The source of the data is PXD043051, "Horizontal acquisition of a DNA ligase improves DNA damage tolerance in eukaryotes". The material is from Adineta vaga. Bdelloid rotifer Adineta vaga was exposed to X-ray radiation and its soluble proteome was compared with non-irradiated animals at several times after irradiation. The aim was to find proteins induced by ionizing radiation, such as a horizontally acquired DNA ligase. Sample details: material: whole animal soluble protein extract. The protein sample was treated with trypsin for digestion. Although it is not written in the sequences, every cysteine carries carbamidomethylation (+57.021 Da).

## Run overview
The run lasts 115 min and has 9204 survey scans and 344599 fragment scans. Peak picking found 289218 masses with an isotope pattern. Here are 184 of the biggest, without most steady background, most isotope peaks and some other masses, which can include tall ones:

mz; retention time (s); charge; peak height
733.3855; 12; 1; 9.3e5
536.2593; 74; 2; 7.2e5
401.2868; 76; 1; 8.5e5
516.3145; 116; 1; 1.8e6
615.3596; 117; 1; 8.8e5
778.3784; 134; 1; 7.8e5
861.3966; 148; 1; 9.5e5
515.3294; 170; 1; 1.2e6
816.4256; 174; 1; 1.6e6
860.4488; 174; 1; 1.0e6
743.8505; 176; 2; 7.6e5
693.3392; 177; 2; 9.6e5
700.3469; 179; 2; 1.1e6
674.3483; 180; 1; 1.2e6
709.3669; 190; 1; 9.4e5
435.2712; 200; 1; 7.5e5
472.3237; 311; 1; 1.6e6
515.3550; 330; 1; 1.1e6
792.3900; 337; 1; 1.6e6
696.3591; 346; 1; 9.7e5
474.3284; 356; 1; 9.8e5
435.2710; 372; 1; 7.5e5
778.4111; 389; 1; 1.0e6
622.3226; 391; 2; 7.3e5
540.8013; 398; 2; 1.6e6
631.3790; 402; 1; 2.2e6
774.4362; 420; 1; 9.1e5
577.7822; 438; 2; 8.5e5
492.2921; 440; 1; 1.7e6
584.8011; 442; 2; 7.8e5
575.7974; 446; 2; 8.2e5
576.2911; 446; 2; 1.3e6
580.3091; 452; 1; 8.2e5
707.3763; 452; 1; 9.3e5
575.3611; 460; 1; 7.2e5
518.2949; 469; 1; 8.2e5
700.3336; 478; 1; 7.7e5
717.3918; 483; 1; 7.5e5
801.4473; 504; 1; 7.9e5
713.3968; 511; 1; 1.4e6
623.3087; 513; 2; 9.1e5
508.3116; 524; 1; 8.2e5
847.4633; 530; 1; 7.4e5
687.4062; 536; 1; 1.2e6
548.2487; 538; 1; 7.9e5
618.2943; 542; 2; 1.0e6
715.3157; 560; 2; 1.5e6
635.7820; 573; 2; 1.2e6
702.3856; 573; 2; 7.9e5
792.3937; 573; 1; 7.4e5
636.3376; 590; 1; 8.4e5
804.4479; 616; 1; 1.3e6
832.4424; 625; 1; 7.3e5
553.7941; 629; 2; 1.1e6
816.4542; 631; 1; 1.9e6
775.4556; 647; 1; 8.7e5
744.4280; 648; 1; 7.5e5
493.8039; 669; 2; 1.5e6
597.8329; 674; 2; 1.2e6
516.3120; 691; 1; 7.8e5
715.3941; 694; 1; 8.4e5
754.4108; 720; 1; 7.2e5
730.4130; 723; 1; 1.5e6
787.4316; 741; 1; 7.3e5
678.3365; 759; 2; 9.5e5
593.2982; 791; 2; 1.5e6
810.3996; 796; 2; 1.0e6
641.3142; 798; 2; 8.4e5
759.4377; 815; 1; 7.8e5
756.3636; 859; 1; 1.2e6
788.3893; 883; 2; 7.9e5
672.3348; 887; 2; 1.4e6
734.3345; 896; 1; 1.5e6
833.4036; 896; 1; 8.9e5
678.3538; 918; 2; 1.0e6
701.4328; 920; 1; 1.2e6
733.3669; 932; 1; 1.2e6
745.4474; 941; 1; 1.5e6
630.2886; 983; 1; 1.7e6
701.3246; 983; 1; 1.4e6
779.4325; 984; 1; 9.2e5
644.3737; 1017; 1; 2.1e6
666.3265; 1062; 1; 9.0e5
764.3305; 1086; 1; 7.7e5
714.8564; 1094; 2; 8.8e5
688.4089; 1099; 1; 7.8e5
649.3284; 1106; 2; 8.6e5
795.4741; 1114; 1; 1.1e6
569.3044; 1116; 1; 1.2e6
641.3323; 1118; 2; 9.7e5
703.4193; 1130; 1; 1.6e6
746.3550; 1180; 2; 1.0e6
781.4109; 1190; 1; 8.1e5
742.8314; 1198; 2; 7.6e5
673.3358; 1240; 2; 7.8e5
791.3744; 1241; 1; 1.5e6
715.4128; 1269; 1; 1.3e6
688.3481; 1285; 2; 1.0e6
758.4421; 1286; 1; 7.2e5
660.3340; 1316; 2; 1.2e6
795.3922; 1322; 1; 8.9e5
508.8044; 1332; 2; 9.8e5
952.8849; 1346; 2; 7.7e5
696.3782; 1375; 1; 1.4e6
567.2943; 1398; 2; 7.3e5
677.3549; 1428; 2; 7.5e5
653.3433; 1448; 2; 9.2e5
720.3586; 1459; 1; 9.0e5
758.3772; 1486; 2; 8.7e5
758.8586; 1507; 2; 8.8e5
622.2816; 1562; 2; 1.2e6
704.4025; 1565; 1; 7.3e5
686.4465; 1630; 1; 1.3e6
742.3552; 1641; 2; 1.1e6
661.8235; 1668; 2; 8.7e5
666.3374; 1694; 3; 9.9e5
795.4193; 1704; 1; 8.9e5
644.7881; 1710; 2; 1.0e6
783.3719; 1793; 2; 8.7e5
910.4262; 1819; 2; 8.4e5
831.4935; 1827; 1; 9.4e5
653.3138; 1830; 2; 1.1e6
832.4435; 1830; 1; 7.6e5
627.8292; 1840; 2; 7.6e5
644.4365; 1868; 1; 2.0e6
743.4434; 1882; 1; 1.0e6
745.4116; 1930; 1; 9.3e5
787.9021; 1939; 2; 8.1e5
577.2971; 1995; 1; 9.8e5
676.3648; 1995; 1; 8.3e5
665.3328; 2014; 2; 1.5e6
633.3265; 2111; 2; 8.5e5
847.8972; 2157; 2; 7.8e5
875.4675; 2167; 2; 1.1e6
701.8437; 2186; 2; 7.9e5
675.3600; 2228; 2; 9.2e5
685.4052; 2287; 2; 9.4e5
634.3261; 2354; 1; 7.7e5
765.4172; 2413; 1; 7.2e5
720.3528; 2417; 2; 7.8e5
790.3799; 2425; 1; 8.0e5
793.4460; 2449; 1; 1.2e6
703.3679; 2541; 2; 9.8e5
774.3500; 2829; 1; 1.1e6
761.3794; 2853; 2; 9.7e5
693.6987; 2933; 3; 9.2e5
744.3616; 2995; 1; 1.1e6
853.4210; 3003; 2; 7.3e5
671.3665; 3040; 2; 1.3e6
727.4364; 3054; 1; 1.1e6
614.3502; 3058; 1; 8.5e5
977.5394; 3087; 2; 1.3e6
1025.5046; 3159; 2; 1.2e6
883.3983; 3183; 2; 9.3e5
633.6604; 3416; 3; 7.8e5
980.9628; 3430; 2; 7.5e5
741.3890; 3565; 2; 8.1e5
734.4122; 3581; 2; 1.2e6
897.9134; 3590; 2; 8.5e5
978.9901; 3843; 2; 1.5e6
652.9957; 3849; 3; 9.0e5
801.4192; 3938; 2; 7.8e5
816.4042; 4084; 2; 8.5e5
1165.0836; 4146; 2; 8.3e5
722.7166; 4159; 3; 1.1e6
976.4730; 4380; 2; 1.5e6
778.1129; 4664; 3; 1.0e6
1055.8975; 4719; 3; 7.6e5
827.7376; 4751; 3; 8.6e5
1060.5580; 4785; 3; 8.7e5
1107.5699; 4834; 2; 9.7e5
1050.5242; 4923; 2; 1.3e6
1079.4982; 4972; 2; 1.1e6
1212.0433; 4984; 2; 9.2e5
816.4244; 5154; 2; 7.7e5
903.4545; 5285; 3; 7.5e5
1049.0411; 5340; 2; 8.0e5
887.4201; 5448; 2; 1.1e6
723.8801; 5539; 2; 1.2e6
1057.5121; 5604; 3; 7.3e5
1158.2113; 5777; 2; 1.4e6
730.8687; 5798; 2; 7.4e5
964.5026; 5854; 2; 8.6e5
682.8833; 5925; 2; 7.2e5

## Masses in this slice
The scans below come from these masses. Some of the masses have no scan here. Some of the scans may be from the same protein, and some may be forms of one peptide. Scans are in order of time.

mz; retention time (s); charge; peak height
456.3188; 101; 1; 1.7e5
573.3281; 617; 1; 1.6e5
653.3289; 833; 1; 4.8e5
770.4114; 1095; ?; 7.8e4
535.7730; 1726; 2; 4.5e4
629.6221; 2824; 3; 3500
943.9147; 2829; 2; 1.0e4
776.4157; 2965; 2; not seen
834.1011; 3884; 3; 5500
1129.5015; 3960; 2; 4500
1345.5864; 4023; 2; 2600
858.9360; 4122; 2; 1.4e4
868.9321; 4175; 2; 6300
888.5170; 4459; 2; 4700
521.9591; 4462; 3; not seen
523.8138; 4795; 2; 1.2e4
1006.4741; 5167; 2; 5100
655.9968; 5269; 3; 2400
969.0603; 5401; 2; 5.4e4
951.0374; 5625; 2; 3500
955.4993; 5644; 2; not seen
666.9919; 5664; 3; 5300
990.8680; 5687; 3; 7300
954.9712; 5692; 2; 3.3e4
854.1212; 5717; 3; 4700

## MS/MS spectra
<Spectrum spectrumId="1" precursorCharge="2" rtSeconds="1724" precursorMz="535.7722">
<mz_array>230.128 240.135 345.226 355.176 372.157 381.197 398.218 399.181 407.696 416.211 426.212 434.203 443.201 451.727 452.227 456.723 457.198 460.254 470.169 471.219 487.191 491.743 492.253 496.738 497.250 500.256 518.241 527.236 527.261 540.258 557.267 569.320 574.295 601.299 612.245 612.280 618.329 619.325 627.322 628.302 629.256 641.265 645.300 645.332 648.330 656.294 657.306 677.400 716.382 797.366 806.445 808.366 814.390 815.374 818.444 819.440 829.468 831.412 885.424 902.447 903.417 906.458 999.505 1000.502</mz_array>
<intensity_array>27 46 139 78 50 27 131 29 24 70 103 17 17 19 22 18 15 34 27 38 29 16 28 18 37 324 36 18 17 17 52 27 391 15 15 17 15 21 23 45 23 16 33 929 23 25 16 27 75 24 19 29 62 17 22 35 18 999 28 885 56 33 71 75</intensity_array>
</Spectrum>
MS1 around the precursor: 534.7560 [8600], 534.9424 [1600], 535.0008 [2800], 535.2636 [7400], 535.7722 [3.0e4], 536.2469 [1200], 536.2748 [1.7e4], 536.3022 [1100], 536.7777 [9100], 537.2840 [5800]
Assigned peaks:
y3: 345.226
y4: 460.254
y5: 574.295
y6: 645.332
y7: 831.412
y7^2+: 416.211
y8: 902.447
y8^2+: 451.727
y9: 999.505
y9^2+: 500.256
b3: 240.135
b4: 426.212
b5: 497.250
b8: 797.366
y5-NH3: 557.267
y6-H2O: 627.322
y6-NH3: 628.302
y7-NH3: 814.390
y7-NH3^2+: 407.696
y8-NH3: 885.424
y9-NH3^2+: 491.743
a4: 398.218
p-NH3^2+: 527.261
internal PAW: 355.176
internal AWAN: 443.201
internal WAND: 487.191
internal PAWAN: 540.258
y8^2+ M+1: 452.227
y9 M+1: 1000.502
ID: APAWANDAVR
Confidence: 99%
Source protein: acid phosphatase (BJG266_LOCUS45630, A0A816FAY3, Adineta steineri)

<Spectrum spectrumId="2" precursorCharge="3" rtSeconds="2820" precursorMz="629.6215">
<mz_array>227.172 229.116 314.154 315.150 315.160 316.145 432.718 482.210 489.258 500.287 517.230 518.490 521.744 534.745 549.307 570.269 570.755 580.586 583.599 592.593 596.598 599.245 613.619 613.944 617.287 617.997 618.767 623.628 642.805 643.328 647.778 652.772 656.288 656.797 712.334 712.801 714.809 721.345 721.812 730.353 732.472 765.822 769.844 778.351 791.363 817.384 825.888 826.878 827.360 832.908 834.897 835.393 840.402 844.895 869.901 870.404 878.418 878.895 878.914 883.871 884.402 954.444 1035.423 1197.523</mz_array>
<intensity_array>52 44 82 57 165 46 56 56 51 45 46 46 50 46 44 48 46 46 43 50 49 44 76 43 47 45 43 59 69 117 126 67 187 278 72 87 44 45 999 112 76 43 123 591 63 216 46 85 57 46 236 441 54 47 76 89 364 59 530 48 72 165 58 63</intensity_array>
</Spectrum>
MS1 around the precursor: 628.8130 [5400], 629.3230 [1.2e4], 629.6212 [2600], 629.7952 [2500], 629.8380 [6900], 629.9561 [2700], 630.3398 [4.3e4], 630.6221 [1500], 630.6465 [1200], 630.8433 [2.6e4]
Assigned peaks:
y5: 643.328
y6: 730.353
y7: 817.384
y8: 954.444
y9^2+: 534.745
y10: 1197.523
y11^2+: 656.288
y12^2+: 721.812
y13^2+: 778.351
y14^2+: 834.897
y15^2+: 878.418
y6-H2O: 712.334
y11-NH3^2+: 647.778
y12-H2O^2+: 712.801
y13-NH3^2+: 769.844
y14-H2O^2+: 825.888
y15-NH3^2+: 869.901
b3-H2O: 314.154
b10-NH3^2+: 570.755
p-H2O^3+: 623.628
y14^2+ M+1: 835.393
y15-NH3^2+ M+1: 870.404
y15^2+ M+1: 878.914
ID: MSLIMNENHSSFSYAR
Confidence: 99%
Source protein: Major facilitator superfamily (MFS) profile domain-containing protein (OKA104_LOCUS16369, A0A818Z7K3, Adineta steineri)

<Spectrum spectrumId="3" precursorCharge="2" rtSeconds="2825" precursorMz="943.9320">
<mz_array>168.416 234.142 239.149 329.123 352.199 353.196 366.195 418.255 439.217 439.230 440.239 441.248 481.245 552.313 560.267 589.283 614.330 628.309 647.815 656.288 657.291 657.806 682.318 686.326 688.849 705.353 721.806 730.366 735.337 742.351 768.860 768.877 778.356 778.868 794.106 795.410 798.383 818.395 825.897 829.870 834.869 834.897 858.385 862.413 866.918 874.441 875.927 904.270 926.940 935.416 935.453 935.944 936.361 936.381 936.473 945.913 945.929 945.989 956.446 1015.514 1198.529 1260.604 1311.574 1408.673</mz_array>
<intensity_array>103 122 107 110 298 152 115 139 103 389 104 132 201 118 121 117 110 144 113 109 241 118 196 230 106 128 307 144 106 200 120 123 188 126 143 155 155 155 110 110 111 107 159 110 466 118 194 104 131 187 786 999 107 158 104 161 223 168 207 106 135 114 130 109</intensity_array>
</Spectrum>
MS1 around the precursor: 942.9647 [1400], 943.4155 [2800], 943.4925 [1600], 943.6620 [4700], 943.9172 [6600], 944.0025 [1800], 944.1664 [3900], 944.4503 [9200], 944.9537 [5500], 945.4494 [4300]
The same neutral mass as scan 2, in a different charge state and at about the same time. The peaks in common include scan 2's y6, y11^2+, y12^2+, y13^2+ and y14^2+.
Assigned peaks:
y6: 730.366
y11: 1311.574
y11^2+: 656.288
y12^2+: 721.806
y13^2+: 778.356
y14^2+: 834.897
y14-H2O^2+: 825.897
p-NH3^2+: 935.416
ID: MSLIMNENHSSFSYAR
Confidence: 90%
Source protein: Major facilitator superfamily (MFS) profile domain-containing protein (OKA104_LOCUS16369, A0A818Z7K3, Adineta steineri)

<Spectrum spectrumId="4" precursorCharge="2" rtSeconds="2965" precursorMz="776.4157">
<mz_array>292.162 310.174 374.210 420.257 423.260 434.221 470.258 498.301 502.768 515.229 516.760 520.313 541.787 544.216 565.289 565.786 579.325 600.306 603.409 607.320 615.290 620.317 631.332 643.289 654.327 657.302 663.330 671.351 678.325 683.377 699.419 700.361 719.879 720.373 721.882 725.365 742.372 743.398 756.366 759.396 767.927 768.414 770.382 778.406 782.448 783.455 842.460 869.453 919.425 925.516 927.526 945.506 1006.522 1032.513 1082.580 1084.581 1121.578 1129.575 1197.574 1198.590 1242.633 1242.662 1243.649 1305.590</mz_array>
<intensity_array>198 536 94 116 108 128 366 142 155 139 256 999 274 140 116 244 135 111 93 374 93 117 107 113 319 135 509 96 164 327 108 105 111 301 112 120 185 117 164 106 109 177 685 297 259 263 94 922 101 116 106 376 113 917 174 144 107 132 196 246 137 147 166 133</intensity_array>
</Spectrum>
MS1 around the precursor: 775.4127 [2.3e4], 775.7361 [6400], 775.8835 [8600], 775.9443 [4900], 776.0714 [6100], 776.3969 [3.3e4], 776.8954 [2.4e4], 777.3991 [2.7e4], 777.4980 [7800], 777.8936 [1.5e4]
Assigned peaks:
y2: 310.174
y3: 423.260
y4: 520.313
y5: 683.377
y6: 782.448
y7: 945.506
y8^2+: 541.787
y10^2+: 663.330
y11^2+: 719.879
b4: 470.258
b5: 607.320
b6: 770.382
b7: 869.453
b8: 1032.513
b8^2+: 516.760
b9: 1129.575
b9^2+: 565.289
b10: 1242.662
y10-H2O^2+: 654.327
a5: 579.325
internal YPL: 374.210
internal ENHY: 544.216
y6 M+1: 783.455
ID: LLENHYVYPLYK
Confidence: 99%
Source protein: Flavin-containing monooxygenase (XAT740_LOCUS39917, A0A815TNY5, Adineta ricciae)

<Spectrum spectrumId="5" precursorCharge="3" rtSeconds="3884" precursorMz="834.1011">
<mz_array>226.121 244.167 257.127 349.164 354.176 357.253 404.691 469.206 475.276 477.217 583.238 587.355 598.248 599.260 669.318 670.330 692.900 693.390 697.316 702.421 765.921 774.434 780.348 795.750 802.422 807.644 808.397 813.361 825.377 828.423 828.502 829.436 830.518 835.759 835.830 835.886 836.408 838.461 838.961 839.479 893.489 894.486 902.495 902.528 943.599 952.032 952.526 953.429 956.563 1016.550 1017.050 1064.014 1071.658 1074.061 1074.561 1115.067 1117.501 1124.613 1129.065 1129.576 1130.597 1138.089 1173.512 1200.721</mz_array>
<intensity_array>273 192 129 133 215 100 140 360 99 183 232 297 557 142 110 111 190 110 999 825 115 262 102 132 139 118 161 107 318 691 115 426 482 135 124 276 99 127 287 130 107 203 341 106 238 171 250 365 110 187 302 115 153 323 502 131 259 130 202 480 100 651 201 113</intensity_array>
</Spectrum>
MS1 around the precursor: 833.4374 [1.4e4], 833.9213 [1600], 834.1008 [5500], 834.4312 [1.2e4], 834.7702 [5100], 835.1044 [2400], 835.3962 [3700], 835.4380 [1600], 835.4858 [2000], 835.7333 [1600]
Assigned peaks: none made
ID: no peptide assigned

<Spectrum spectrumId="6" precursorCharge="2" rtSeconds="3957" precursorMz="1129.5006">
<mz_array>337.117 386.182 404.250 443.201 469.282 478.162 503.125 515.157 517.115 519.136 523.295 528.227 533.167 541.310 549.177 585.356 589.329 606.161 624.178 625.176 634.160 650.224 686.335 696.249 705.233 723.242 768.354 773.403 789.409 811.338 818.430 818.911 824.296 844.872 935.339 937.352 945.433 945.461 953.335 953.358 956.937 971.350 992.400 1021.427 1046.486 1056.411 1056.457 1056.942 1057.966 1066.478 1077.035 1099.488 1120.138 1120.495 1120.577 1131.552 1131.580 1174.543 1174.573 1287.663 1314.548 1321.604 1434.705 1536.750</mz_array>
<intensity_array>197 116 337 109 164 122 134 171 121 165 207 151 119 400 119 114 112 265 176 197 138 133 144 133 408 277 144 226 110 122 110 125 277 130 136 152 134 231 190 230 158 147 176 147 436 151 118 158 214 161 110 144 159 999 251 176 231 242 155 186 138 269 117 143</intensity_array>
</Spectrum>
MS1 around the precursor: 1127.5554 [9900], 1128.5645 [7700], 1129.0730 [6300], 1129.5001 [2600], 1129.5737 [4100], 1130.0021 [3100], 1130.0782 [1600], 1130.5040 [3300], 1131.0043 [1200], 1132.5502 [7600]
Assigned peaks: none made
ID: no reliable match

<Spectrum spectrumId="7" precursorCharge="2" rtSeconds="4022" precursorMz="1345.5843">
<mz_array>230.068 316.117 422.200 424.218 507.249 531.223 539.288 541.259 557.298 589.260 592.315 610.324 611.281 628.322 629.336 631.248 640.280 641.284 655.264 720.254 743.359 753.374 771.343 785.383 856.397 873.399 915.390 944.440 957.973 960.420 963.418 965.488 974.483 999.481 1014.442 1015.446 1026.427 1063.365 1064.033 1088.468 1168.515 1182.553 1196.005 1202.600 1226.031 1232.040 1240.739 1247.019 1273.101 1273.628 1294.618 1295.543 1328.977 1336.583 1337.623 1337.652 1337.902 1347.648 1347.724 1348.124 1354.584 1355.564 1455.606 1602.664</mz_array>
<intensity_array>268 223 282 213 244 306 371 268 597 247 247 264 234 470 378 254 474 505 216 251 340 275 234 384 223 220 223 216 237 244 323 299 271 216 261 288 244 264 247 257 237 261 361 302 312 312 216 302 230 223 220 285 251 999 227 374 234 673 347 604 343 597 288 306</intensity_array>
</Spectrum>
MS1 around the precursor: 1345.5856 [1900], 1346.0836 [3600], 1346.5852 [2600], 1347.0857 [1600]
Assigned peaks:
y5: 640.280
y6: 753.374
y8: 1014.442
y11: 1354.584
y12: 1455.606
y13: 1602.664
y21^2+: 1196.005
b6: 557.298
b7: 628.322
b8: 743.359
b11: 1088.468
b13: 1336.583
b6-H2O: 539.288
b7-H2O: 610.324
y8 M+1: 1015.446
ID: TPTASVADESEFTPENTCIFCGEK
Confidence: 85%
Alternative assignments: anything else (15%)
Source protein: TOG domain-containing protein (IZO911_LOCUS27261, A0A814UII0, Adineta steineri)

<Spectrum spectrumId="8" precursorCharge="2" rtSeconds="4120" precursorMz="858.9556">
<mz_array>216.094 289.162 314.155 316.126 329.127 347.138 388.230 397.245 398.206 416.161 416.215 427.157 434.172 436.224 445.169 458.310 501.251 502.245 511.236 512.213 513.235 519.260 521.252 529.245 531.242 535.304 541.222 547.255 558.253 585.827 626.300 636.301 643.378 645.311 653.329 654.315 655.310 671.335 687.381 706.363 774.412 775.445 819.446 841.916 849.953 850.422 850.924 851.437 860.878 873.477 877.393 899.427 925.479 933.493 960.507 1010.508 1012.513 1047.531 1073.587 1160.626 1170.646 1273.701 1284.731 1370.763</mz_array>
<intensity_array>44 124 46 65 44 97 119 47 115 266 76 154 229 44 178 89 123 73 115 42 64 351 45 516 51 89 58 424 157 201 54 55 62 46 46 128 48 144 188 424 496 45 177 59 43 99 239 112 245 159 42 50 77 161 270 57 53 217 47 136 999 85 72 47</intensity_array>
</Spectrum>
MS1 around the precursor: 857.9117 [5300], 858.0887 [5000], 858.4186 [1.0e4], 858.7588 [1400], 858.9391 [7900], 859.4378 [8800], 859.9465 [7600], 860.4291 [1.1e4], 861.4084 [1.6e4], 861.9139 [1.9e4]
Assigned peaks:
y4: 458.310
y7: 687.381
y8: 774.412
y9: 873.477
y10: 960.507
y11: 1073.587
y12: 1170.646
y12^2+: 585.827
y14: 1370.763
b3: 347.138
b4: 434.172
b5: 547.255
b3-H2O: 329.127
b4-H2O: 416.161
b5-H2O: 529.245
b6-H2O: 626.300
b9-H2O: 925.479
b10-H2O: 1012.513
a5: 519.260
p-H2O^2+: 849.953
internal PLSV: 397.245
internal SQSL: 416.215
ID: MSQSLPLSVSGGDGLLR
Confidence: 99%
Source protein: Uncharacterized protein (EDS130_LOCUS9204, A0A814JUJ4, Adineta ricciae)
Probable co-eluting peptide: NNSELLNNLGNFVNR (2+, m/z 859.44): y2 289.162, b3 316.126, y3 388.230, b4 445.169, b5 558.253, b6 671.335, y6 706.363, y7 819.446, b8 899.427, y8 933.493, y9 1047.531, y11 1273.701

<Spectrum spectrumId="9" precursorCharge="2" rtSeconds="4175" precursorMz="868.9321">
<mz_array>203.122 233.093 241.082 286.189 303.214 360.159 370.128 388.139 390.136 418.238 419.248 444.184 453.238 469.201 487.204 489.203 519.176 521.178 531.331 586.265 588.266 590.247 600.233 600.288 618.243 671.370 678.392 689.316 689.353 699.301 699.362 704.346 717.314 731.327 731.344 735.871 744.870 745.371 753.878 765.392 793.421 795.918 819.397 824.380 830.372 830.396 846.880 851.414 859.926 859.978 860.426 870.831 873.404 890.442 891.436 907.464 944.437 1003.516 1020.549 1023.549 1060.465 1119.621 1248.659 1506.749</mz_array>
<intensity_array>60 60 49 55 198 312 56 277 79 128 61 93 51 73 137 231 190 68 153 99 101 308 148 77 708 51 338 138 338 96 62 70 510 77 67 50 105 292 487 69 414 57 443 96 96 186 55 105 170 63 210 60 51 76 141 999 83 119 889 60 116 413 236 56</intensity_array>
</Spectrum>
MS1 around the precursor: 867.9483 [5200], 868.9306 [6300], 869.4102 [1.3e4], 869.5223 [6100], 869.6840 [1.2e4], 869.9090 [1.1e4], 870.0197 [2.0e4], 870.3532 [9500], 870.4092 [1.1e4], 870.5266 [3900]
Assigned peaks:
y2: 303.214
y3: 418.238
y4: 531.331
y5: 678.392
y6: 793.421
y7: 907.464
y8: 1020.549
y9: 1119.621
y10: 1248.659
y11^2+: 689.353
y12: 1506.749
y12^2+: 753.878
y13^2+: 819.397
b3: 360.159
b4: 489.203
b5: 618.243
b6: 717.314
b7: 830.396
b8: 944.437
y2-NH3: 286.189
y7-NH3: 890.442
y8-NH3: 1003.516
y12-H2O^2+: 744.870
y12-NH3^2+: 745.371
b5-H2O: 600.233
b6-H2O: 699.301
a2: 203.122
a5: 590.247
a6: 689.316
p-H2O^2+: 859.926
p-NH3^2+: 860.426
internal MEE: 390.136
internal EEEV: 487.204
internal MEEE: 519.176
ID: VMEEEVLNDFLDKR
Confidence: 99%
Source protein: Uncharacterized protein (EDS130_LOCUS9204, A0A814JUJ4, Adineta ricciae)

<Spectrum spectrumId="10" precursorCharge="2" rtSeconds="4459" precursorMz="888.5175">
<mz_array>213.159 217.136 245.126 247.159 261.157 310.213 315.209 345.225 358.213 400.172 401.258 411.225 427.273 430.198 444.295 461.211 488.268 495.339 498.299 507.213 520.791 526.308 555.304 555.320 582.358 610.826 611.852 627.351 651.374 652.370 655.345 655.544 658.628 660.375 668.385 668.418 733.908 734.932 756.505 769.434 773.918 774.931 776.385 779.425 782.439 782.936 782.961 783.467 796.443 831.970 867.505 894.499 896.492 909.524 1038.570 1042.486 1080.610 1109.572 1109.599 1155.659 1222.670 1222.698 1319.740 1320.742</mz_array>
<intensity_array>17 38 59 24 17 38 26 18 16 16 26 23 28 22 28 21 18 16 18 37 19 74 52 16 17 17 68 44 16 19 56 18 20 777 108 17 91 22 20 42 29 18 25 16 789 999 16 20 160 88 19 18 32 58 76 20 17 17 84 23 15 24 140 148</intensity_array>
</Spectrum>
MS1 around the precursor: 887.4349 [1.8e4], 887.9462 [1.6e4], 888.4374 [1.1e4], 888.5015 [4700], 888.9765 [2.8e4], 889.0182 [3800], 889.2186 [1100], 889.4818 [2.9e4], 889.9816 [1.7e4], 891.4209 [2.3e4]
Assigned peaks:
y3: 345.225
y4: 444.295
y6: 668.385
y7: 796.443
y8: 909.524
y9: 1038.570
y10: 1109.599
y10^2+: 555.304
y11: 1222.698
y11^2+: 611.852
y12: 1319.740
y12^2+: 660.375
y13^2+: 733.908
y14^2+: 782.439
y15^2+: 831.970
b2: 213.159
b3: 310.213
b8: 867.505
y4-NH3: 427.273
y7-NH3: 779.425
y12-H2O^2+: 651.374
y14-NH3^2+: 773.918
internal FPL: 358.213
internal PLAE: 411.225
internal PLAELQ: 652.370
internal PFPLAE: 655.345
y14^2+ M+1: 782.936
y12 M+1: 1320.742
ID: IVPFPLAELQSHVVAR
Confidence: 99%
Source protein: Flavin-containing monooxygenase (XAT740_LOCUS39917, A0A815TNY5, Adineta ricciae)

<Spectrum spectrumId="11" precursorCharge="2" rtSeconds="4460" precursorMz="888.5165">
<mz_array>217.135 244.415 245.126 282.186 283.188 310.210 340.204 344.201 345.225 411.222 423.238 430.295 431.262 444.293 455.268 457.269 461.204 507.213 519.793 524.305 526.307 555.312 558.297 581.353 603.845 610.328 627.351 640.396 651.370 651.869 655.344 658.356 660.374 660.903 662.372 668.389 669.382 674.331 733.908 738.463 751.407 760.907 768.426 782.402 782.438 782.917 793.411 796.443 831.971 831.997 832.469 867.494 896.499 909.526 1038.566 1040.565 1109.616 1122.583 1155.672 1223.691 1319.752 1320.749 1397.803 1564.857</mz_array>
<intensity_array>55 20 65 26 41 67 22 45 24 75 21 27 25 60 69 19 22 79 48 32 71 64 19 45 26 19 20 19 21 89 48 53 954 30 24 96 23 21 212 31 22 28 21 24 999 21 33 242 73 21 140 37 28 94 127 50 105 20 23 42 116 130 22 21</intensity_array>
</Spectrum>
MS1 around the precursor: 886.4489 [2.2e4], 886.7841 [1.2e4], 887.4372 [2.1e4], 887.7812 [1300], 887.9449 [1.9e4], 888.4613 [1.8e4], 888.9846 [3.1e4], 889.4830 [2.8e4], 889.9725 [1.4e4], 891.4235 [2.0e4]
The same precursor as scan 10 and at about the same time. The peaks in common include that scan's y9, y10, y10^2+, y12, y12^2+, y13^2+, y14^2+ and y15^2+.
Assigned peaks:
y3: 345.225
y4: 444.293
y5: 581.353
y6: 668.389
y7: 796.443
y8: 909.526
y8^2+: 455.268
y9: 1038.566
y9^2+: 519.793
y10: 1109.616
y10^2+: 555.312
y12: 1319.752
y12^2+: 660.374
y13^2+: 733.908
y14^2+: 782.438
y15^2+: 831.971
b3: 310.210
b7: 738.463
b8: 867.494
y6-NH3: 651.370
y12-NH3^2+: 651.869
b12-NH3^2+: 658.356
internal PLAE: 411.222
internal SHVV: 423.238
internal PLAEL: 524.305
internal PFPLA: 526.307
internal PFPLAE: 655.344
y15^2+ M+1: 832.469
y12 M+1: 1320.749
ID: IVPFPLAELQSHVVAR
Confidence: 99%
Source protein: Flavin-containing monooxygenase (XAT740_LOCUS39917, A0A815TNY5, Adineta ricciae)

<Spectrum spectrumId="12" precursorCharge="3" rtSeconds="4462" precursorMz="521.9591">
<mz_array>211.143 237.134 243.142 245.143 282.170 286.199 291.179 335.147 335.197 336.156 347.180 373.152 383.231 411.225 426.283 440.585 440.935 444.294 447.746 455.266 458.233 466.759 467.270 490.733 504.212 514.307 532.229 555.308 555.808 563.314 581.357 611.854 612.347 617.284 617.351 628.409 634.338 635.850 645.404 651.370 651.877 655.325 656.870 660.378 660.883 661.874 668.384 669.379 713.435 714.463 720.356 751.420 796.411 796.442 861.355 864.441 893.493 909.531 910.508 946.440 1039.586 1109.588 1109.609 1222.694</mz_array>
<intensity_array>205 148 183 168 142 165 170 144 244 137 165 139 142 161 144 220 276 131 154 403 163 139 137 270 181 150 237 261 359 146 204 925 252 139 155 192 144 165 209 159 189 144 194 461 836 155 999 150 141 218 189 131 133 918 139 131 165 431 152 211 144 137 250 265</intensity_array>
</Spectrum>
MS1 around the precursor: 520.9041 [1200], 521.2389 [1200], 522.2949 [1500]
Relative to scan 11, this peptide measures about 212.16 Da lighter. The peaks in common include scan 11's y4, y5, y6, y7, y8, y10, y10^2+ and y12^2+.
Assigned peaks:
y4: 444.294
y5: 581.357
y5^2+: 291.179
y6: 668.384
y7: 796.442
y8: 909.531
y10: 1109.609
y10^2+: 555.308
y11: 1222.694
y11^2+: 611.854
y12^2+: 660.378
y12^3+: 440.585
b4: 455.266
y4-H2O: 426.283
internal PLAE: 411.225
y10^2+ M+1: 555.808
ID: PFPLAELQSHVVAR
Confidence: 99%
Source protein: Flavin-containing monooxygenase (XAT740_LOCUS39917, A0A815TNY5, Adineta ricciae)

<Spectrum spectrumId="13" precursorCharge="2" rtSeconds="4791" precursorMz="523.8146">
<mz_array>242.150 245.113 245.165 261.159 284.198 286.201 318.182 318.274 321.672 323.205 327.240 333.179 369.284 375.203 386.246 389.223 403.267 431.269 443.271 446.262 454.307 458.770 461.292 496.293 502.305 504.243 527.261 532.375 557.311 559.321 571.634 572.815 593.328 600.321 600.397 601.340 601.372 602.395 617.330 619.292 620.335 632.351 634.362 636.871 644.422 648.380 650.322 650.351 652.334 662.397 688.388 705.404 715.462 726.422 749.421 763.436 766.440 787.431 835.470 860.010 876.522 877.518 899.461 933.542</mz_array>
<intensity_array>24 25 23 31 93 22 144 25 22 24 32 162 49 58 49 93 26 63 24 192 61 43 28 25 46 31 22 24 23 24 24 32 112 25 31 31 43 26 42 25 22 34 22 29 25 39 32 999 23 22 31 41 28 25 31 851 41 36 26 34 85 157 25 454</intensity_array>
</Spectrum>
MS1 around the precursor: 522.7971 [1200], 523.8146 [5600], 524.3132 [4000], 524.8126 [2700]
Assigned peaks:
y3: 333.179
y4: 446.262
y5: 593.328
y6: 650.351
y7: 763.436
y8: 876.522
y9: 933.542
b3: 284.198
b5: 454.307
b6: 601.372
y2-NH3: 245.113
internal FL: 261.159
internal LGF: 318.182
internal LLGF: 431.269
ID: LGLLGFLADK
Confidence: 99%
Source protein: Carboxylic ester hydrolase (EDS130_LOCUS11193, A0A814BFY4, Adineta ricciae)

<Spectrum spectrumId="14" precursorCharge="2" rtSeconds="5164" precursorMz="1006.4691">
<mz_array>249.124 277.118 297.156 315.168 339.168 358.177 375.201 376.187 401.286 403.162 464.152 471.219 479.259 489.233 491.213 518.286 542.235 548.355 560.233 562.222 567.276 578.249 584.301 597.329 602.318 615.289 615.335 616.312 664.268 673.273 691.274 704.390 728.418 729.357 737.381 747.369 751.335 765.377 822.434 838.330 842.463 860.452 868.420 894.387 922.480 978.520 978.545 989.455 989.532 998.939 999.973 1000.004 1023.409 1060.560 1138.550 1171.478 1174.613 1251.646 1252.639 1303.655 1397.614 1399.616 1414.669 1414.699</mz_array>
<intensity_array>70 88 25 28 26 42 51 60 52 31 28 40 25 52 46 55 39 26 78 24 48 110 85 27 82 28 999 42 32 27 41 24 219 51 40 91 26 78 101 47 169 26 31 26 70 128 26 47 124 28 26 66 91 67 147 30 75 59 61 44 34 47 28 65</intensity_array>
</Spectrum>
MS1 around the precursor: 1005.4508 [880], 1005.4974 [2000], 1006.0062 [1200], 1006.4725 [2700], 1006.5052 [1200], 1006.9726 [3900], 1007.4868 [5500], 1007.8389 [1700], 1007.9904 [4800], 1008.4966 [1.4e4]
Assigned peaks:
y4: 518.286
y5: 615.335
y6: 728.418
y7: 842.463
y8: 989.532
y9: 1060.560
y10: 1174.613
y11: 1303.655
y15^2+: 868.420
b2: 277.118
b3: 376.187
b4: 491.213
b5: 578.249
b7: 838.330
b9: 1023.409
b12: 1397.614
y5-H2O: 597.329
b3-H2O: 358.177
b5-H2O: 560.233
b6-H2O: 691.274
a2: 249.124
internal FNI: 375.201
ID: EFVDSMENAFNIPELEK
Confidence: 99%
Source protein: EF-hand domain-containing protein (OKA104_LOCUS8695, A0A814UYB0, Adineta steineri)

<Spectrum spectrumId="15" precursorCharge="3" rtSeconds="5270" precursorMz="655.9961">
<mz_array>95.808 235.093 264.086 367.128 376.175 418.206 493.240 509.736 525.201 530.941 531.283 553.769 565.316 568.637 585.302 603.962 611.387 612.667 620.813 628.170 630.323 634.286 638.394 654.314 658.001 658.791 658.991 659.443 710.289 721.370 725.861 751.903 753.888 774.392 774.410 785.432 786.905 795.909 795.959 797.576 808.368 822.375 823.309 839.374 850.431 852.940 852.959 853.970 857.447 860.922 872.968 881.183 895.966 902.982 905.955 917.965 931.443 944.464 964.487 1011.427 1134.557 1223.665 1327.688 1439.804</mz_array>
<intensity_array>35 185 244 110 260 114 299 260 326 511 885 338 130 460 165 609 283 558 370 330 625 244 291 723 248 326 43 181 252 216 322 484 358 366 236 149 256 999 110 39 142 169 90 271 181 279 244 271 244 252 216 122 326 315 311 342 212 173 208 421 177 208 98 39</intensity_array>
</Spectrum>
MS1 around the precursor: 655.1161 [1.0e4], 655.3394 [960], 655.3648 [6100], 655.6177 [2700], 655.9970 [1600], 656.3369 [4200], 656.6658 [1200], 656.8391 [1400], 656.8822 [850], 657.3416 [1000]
Assigned peaks: none made
ID: unidentified

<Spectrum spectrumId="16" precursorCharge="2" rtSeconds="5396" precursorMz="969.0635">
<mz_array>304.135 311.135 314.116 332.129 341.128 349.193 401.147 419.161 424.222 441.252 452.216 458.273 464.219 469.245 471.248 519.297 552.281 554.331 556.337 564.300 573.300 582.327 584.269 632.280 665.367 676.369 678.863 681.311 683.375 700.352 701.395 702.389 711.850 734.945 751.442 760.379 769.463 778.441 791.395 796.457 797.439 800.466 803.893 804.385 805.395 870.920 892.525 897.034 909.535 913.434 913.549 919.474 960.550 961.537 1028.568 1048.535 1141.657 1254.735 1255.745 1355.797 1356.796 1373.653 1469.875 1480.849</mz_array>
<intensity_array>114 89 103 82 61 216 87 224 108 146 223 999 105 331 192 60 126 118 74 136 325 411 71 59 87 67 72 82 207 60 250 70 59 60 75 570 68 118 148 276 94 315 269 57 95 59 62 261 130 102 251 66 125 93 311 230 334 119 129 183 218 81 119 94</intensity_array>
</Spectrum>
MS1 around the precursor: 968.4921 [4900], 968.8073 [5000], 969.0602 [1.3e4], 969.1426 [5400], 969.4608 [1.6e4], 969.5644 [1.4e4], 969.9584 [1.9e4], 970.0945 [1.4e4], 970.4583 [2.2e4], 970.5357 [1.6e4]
Assigned peaks: none made
ID: not identified

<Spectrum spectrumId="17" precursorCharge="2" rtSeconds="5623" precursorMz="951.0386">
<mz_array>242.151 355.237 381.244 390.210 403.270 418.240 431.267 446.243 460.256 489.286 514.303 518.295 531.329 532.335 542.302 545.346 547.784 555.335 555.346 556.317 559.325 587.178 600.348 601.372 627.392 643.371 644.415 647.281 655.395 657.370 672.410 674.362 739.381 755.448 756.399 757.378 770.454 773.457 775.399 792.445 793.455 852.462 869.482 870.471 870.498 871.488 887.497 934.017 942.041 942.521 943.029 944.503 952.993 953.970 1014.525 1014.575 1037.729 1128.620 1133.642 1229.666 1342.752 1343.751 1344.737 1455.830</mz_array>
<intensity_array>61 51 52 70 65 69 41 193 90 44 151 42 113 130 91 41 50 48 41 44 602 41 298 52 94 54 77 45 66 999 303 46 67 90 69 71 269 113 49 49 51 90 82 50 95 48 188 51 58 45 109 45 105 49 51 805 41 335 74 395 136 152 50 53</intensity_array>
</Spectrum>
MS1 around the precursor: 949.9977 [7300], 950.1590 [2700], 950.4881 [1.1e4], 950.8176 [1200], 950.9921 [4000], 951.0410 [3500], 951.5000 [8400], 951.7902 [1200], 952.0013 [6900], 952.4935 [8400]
Assigned peaks:
y3: 390.210
y5: 600.348
y6: 657.370
y7: 770.454
y9: 1014.575
y10: 1128.620
y11: 1229.666
y12: 1342.752
y13: 1455.830
y14^2+: 792.445
b4: 446.243
b5: 559.325
b6: 672.410
b7: 773.457
b8: 887.497
b5-NH3: 542.302
b7-H2O: 755.448
b8-H2O: 869.482
b8-NH3: 870.471
a5: 531.329
a6: 644.415
p-H2O^2+: 942.041
p-NH3^2+: 942.521
internal QL: 242.151
internal QLL: 355.237
y12 M+1: 1343.751
ID: AFVQLLTNPFIGPLTNR
Confidence: 99%
Source protein: Major facilitator superfamily (MFS) profile domain-containing protein (OKA104_LOCUS16369, A0A818Z7K3, Adineta steineri)

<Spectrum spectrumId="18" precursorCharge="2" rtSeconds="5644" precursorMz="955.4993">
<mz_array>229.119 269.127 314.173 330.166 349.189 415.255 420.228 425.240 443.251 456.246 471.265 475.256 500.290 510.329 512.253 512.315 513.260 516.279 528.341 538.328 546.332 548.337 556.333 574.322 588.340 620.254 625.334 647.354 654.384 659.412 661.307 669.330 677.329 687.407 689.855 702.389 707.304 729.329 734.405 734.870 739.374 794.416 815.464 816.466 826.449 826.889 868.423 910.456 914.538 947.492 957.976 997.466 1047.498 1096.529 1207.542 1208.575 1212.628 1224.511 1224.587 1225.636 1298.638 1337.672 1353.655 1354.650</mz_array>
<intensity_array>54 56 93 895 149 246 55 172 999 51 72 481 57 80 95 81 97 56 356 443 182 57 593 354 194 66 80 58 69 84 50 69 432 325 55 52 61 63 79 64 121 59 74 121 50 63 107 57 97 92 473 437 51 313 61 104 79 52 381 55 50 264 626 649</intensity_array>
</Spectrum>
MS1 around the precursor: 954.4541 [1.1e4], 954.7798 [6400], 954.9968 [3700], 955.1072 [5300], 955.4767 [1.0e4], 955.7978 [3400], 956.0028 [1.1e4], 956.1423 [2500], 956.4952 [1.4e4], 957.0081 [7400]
Assigned peaks:
y3: 420.228
y5: 647.354
y6: 794.416
y11: 1353.655
y11^2+: 677.329
b3: 330.166
b4: 443.251
b5: 556.333
y4-NH3: 516.279
b4-H2O: 425.240
b5-H2O: 538.328
a4: 415.255
a5: 528.341
internal PSPYDF: 707.304
y11 M+1: 1354.650
ID: TLDLIPSPYDFNILCK via the M+1 peak
Confidence: 80%
Alternative assignments: anything else (20%)
Source protein: EF-hand domain-containing protein (OKA104_LOCUS8695, A0A814UYB0, Adineta steineri), if the peptide is right

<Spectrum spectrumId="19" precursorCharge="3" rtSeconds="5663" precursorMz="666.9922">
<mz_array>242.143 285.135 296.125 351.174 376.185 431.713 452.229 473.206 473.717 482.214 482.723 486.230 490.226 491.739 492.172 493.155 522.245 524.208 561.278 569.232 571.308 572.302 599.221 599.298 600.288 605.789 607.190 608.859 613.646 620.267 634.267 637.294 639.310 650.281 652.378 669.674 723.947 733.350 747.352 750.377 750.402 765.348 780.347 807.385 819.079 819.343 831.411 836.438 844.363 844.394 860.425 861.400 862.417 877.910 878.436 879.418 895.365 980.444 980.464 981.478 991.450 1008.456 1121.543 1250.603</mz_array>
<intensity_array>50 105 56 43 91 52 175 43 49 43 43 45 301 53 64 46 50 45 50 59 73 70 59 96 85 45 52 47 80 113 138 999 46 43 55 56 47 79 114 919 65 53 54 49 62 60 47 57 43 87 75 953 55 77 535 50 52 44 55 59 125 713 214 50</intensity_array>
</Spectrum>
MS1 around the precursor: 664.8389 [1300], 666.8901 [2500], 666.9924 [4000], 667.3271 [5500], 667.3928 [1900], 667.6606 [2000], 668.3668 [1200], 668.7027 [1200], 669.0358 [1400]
Assigned peaks:
y3: 376.185
y4: 490.226
y5: 637.294
y6: 750.377
y7: 878.436
b4: 452.229
b5: 599.298
b7: 861.400
b8: 1008.456
b9: 1121.543
b9^2+: 561.278
y4-NH3: 473.206
y5-NH3: 620.267
y6-NH3: 733.350
y7-H2O: 860.425
y14-NH3^2+: 877.910
b7-NH3: 844.363
b8-NH3: 991.450
a8: 980.464
internal HF: 285.135
ID: NLSHFFDFIQLFNDNK
Confidence: 99%
Source protein: PIN domain-containing protein (XAT740_LOCUS23727, A0A814WIH1, Adineta ricciae)

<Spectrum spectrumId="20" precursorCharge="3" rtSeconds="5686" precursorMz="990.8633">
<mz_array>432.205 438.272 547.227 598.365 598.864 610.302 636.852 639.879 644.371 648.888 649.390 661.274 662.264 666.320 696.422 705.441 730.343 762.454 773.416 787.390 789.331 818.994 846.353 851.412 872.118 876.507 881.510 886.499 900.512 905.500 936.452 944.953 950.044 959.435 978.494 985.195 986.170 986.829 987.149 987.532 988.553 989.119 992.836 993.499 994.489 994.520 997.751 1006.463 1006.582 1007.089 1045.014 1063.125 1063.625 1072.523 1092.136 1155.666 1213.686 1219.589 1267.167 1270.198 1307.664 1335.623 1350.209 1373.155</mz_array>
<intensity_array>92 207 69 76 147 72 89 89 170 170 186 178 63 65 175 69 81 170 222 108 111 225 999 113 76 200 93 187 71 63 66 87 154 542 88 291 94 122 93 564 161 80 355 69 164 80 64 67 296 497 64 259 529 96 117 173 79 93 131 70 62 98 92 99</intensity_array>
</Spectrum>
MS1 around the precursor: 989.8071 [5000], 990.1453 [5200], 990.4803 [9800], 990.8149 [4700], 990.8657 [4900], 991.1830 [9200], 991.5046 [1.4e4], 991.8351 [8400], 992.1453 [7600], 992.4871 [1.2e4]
Assigned peaks: none made
ID: no peptide assigned

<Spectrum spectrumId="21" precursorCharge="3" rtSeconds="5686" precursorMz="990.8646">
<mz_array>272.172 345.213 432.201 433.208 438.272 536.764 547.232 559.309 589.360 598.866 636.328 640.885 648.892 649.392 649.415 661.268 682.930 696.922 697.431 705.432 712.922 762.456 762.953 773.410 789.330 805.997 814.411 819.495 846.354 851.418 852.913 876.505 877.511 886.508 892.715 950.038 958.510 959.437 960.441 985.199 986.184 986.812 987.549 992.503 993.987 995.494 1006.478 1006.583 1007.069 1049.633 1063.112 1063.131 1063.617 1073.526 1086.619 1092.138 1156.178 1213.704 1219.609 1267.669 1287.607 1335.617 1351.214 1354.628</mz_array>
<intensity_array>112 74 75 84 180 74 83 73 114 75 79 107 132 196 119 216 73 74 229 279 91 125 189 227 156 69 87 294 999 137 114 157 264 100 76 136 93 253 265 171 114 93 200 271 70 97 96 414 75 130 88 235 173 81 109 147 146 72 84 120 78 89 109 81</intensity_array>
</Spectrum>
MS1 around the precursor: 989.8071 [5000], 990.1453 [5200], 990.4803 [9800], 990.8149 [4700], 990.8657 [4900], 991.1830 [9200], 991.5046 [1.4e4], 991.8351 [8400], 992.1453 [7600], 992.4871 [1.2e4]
Assigned peaks: none made
ID: no reliable match

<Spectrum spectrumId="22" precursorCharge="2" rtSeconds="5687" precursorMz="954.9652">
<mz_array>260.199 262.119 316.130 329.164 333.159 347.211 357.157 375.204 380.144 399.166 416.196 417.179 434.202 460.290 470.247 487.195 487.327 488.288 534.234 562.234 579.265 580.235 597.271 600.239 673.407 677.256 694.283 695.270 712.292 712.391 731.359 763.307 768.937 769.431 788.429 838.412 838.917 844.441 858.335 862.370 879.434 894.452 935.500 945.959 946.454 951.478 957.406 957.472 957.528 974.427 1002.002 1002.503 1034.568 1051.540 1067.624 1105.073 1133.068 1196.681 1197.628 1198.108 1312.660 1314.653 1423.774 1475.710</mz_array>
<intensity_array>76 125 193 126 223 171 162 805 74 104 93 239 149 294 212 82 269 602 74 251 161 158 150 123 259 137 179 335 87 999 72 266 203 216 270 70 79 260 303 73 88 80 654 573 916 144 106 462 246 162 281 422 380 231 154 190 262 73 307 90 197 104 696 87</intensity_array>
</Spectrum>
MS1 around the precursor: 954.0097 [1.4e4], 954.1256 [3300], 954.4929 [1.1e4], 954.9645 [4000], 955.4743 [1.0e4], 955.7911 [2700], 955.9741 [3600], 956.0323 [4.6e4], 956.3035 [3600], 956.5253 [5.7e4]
Assigned peaks:
y2: 260.199
y4: 487.327
y5: 673.407
y6: 788.429
y7: 935.500
y8: 1034.568
y9: 1197.628
y10: 1312.660
y11: 1475.710
b3: 333.159
b4: 434.202
b5: 597.271
b6: 712.292
b8: 974.427
b3-NH3: 316.130
b4-H2O: 416.196
b4-NH3: 417.179
b5-H2O: 579.265
b5-NH3: 580.235
b6-H2O: 694.283
b6-NH3: 695.270
b7-NH3: 858.335
b8-NH3: 957.406
p-H2O^2+: 945.959
p-NH3^2+: 946.454
internal TYD: 380.144
ID: QGFTYDYVFDWNLLK
Confidence: 99%
Source protein: non-specific serine/threonine protein kinase (EDS130_LOCUS6634, A0A813VDN2, Adineta ricciae)

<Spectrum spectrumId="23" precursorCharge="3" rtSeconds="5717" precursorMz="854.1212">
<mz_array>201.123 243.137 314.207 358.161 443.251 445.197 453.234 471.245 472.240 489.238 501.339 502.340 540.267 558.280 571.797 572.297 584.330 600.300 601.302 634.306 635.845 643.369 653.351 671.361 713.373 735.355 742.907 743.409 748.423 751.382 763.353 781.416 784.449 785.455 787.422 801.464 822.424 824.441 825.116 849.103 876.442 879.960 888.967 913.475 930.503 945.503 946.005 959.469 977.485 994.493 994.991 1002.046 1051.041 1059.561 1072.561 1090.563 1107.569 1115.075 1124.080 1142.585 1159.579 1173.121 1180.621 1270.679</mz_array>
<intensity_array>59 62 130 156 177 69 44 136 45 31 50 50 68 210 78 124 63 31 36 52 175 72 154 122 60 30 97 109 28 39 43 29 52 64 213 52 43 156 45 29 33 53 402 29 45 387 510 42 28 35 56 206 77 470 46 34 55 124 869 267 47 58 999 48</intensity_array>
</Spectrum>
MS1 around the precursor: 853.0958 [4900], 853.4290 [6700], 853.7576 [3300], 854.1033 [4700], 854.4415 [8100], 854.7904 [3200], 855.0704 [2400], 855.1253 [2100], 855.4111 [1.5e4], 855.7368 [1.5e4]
Assigned peaks:
y4: 501.339
y6: 801.464
y7: 930.503
y9: 1142.585
y9^2+: 571.797
y10: 1270.679
y10^2+: 635.845
y12^2+: 742.907
y13^2+: 824.441
b5: 572.297
b10-H2O: 1159.579
y12^2+ M+1: 743.409
ID: TIIEDLIDYTLKPDEYHQLLK
Confidence: 85%
Alternative assignments: TIIDELIDYTLKPDEYHQLLK (5%)
The peaks leave doubt about the order of one residue pair.
Source protein: EF-hand domain-containing protein (BJG266_LOCUS19253, A0A814THS6, Adineta steineri)

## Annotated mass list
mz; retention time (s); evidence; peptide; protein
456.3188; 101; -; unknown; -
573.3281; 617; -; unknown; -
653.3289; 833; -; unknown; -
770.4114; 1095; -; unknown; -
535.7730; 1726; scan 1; APAWANDAVR; acid phosphatase (A0A816FAY3)
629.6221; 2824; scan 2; MSLIMNENHSSFSYAR; Major facilitator superfamily (MFS) profile domain-containing protein (A0A818Z7K3)
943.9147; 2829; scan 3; MSLIMNENHSSFSYAR; Major facilitator superfamily (MFS) profile domain-containing protein (A0A818Z7K3)
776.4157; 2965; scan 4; LLENHYVYPLYK; Flavin-containing monooxygenase (A0A815TNY5)
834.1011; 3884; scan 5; unknown; -
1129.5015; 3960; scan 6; unknown; -
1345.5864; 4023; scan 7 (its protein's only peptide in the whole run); TPTASVADESEFTPENTCIFCGEK; TOG domain-containing protein (A0A814UII0) (rests on one peptide)
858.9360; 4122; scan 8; MSQSLPLSVSGGDGLLR; Uncharacterized protein (A0A814JUJ4)
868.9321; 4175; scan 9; VMEEEVLNDFLDKR; Uncharacterized protein (A0A814JUJ4)
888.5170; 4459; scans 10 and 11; IVPFPLAELQSHVVAR; Flavin-containing monooxygenase (A0A815TNY5)
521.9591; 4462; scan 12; PFPLAELQSHVVAR; Flavin-containing monooxygenase (A0A815TNY5)
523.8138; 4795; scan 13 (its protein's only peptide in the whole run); LGLLGFLADK; Carboxylic ester hydrolase (A0A814BFY4) (rests on one peptide)
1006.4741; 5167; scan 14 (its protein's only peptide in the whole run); EFVDSMENAFNIPELEK; EF-hand domain-containing protein (A0A814UYB0) (rests on one peptide)
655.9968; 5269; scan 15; unknown; -
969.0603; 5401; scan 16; unknown; -
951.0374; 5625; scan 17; AFVQLLTNPFIGPLTNR; Major facilitator superfamily (MFS) profile domain-containing protein (A0A818Z7K3)
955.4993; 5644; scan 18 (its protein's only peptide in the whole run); TLDLIPSPYDFNILCK via the M+1 peak (uncertain); EF-hand domain-containing protein (A0A814UYB0), if the peptide is right (rests on one peptide)
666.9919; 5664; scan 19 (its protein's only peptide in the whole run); NLSHFFDFIQLFNDNK; PIN domain-containing protein (A0A814WIH1) (rests on one peptide)
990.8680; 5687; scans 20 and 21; unknown; -
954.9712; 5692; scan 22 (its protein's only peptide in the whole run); QGFTYDYVFDWNLLK; non-specific serine/threonine protein kinase (A0A813VDN2) (rests on one peptide)
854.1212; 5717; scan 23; TIIEDLIDYTLKPDEYHQLLK; EF-hand domain-containing protein (A0A814THS6)

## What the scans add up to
- Scans 2, 3 and 17: 2 peptides of Major facilitator superfamily (MFS) profile domain-containing protein (OKA104_LOCUS16369, A0A818Z7K3, Adineta steineri). These scans cover residues 134-150 and 474-489 of its 499 residues.
- Scans 4, 10, 11 and 12: 3 peptides of Flavin-containing monooxygenase (XAT740_LOCUS39917, A0A815TNY5, Adineta ricciae). These scans cover residues 312-323 and 344-359 of its 428 residues.
- Scans 8 and 9: 2 peptides of Uncharacterized protein (EDS130_LOCUS9204, A0A814JUJ4, Adineta ricciae). These scans cover residues 25-38 and 54-70 of its 268 residues.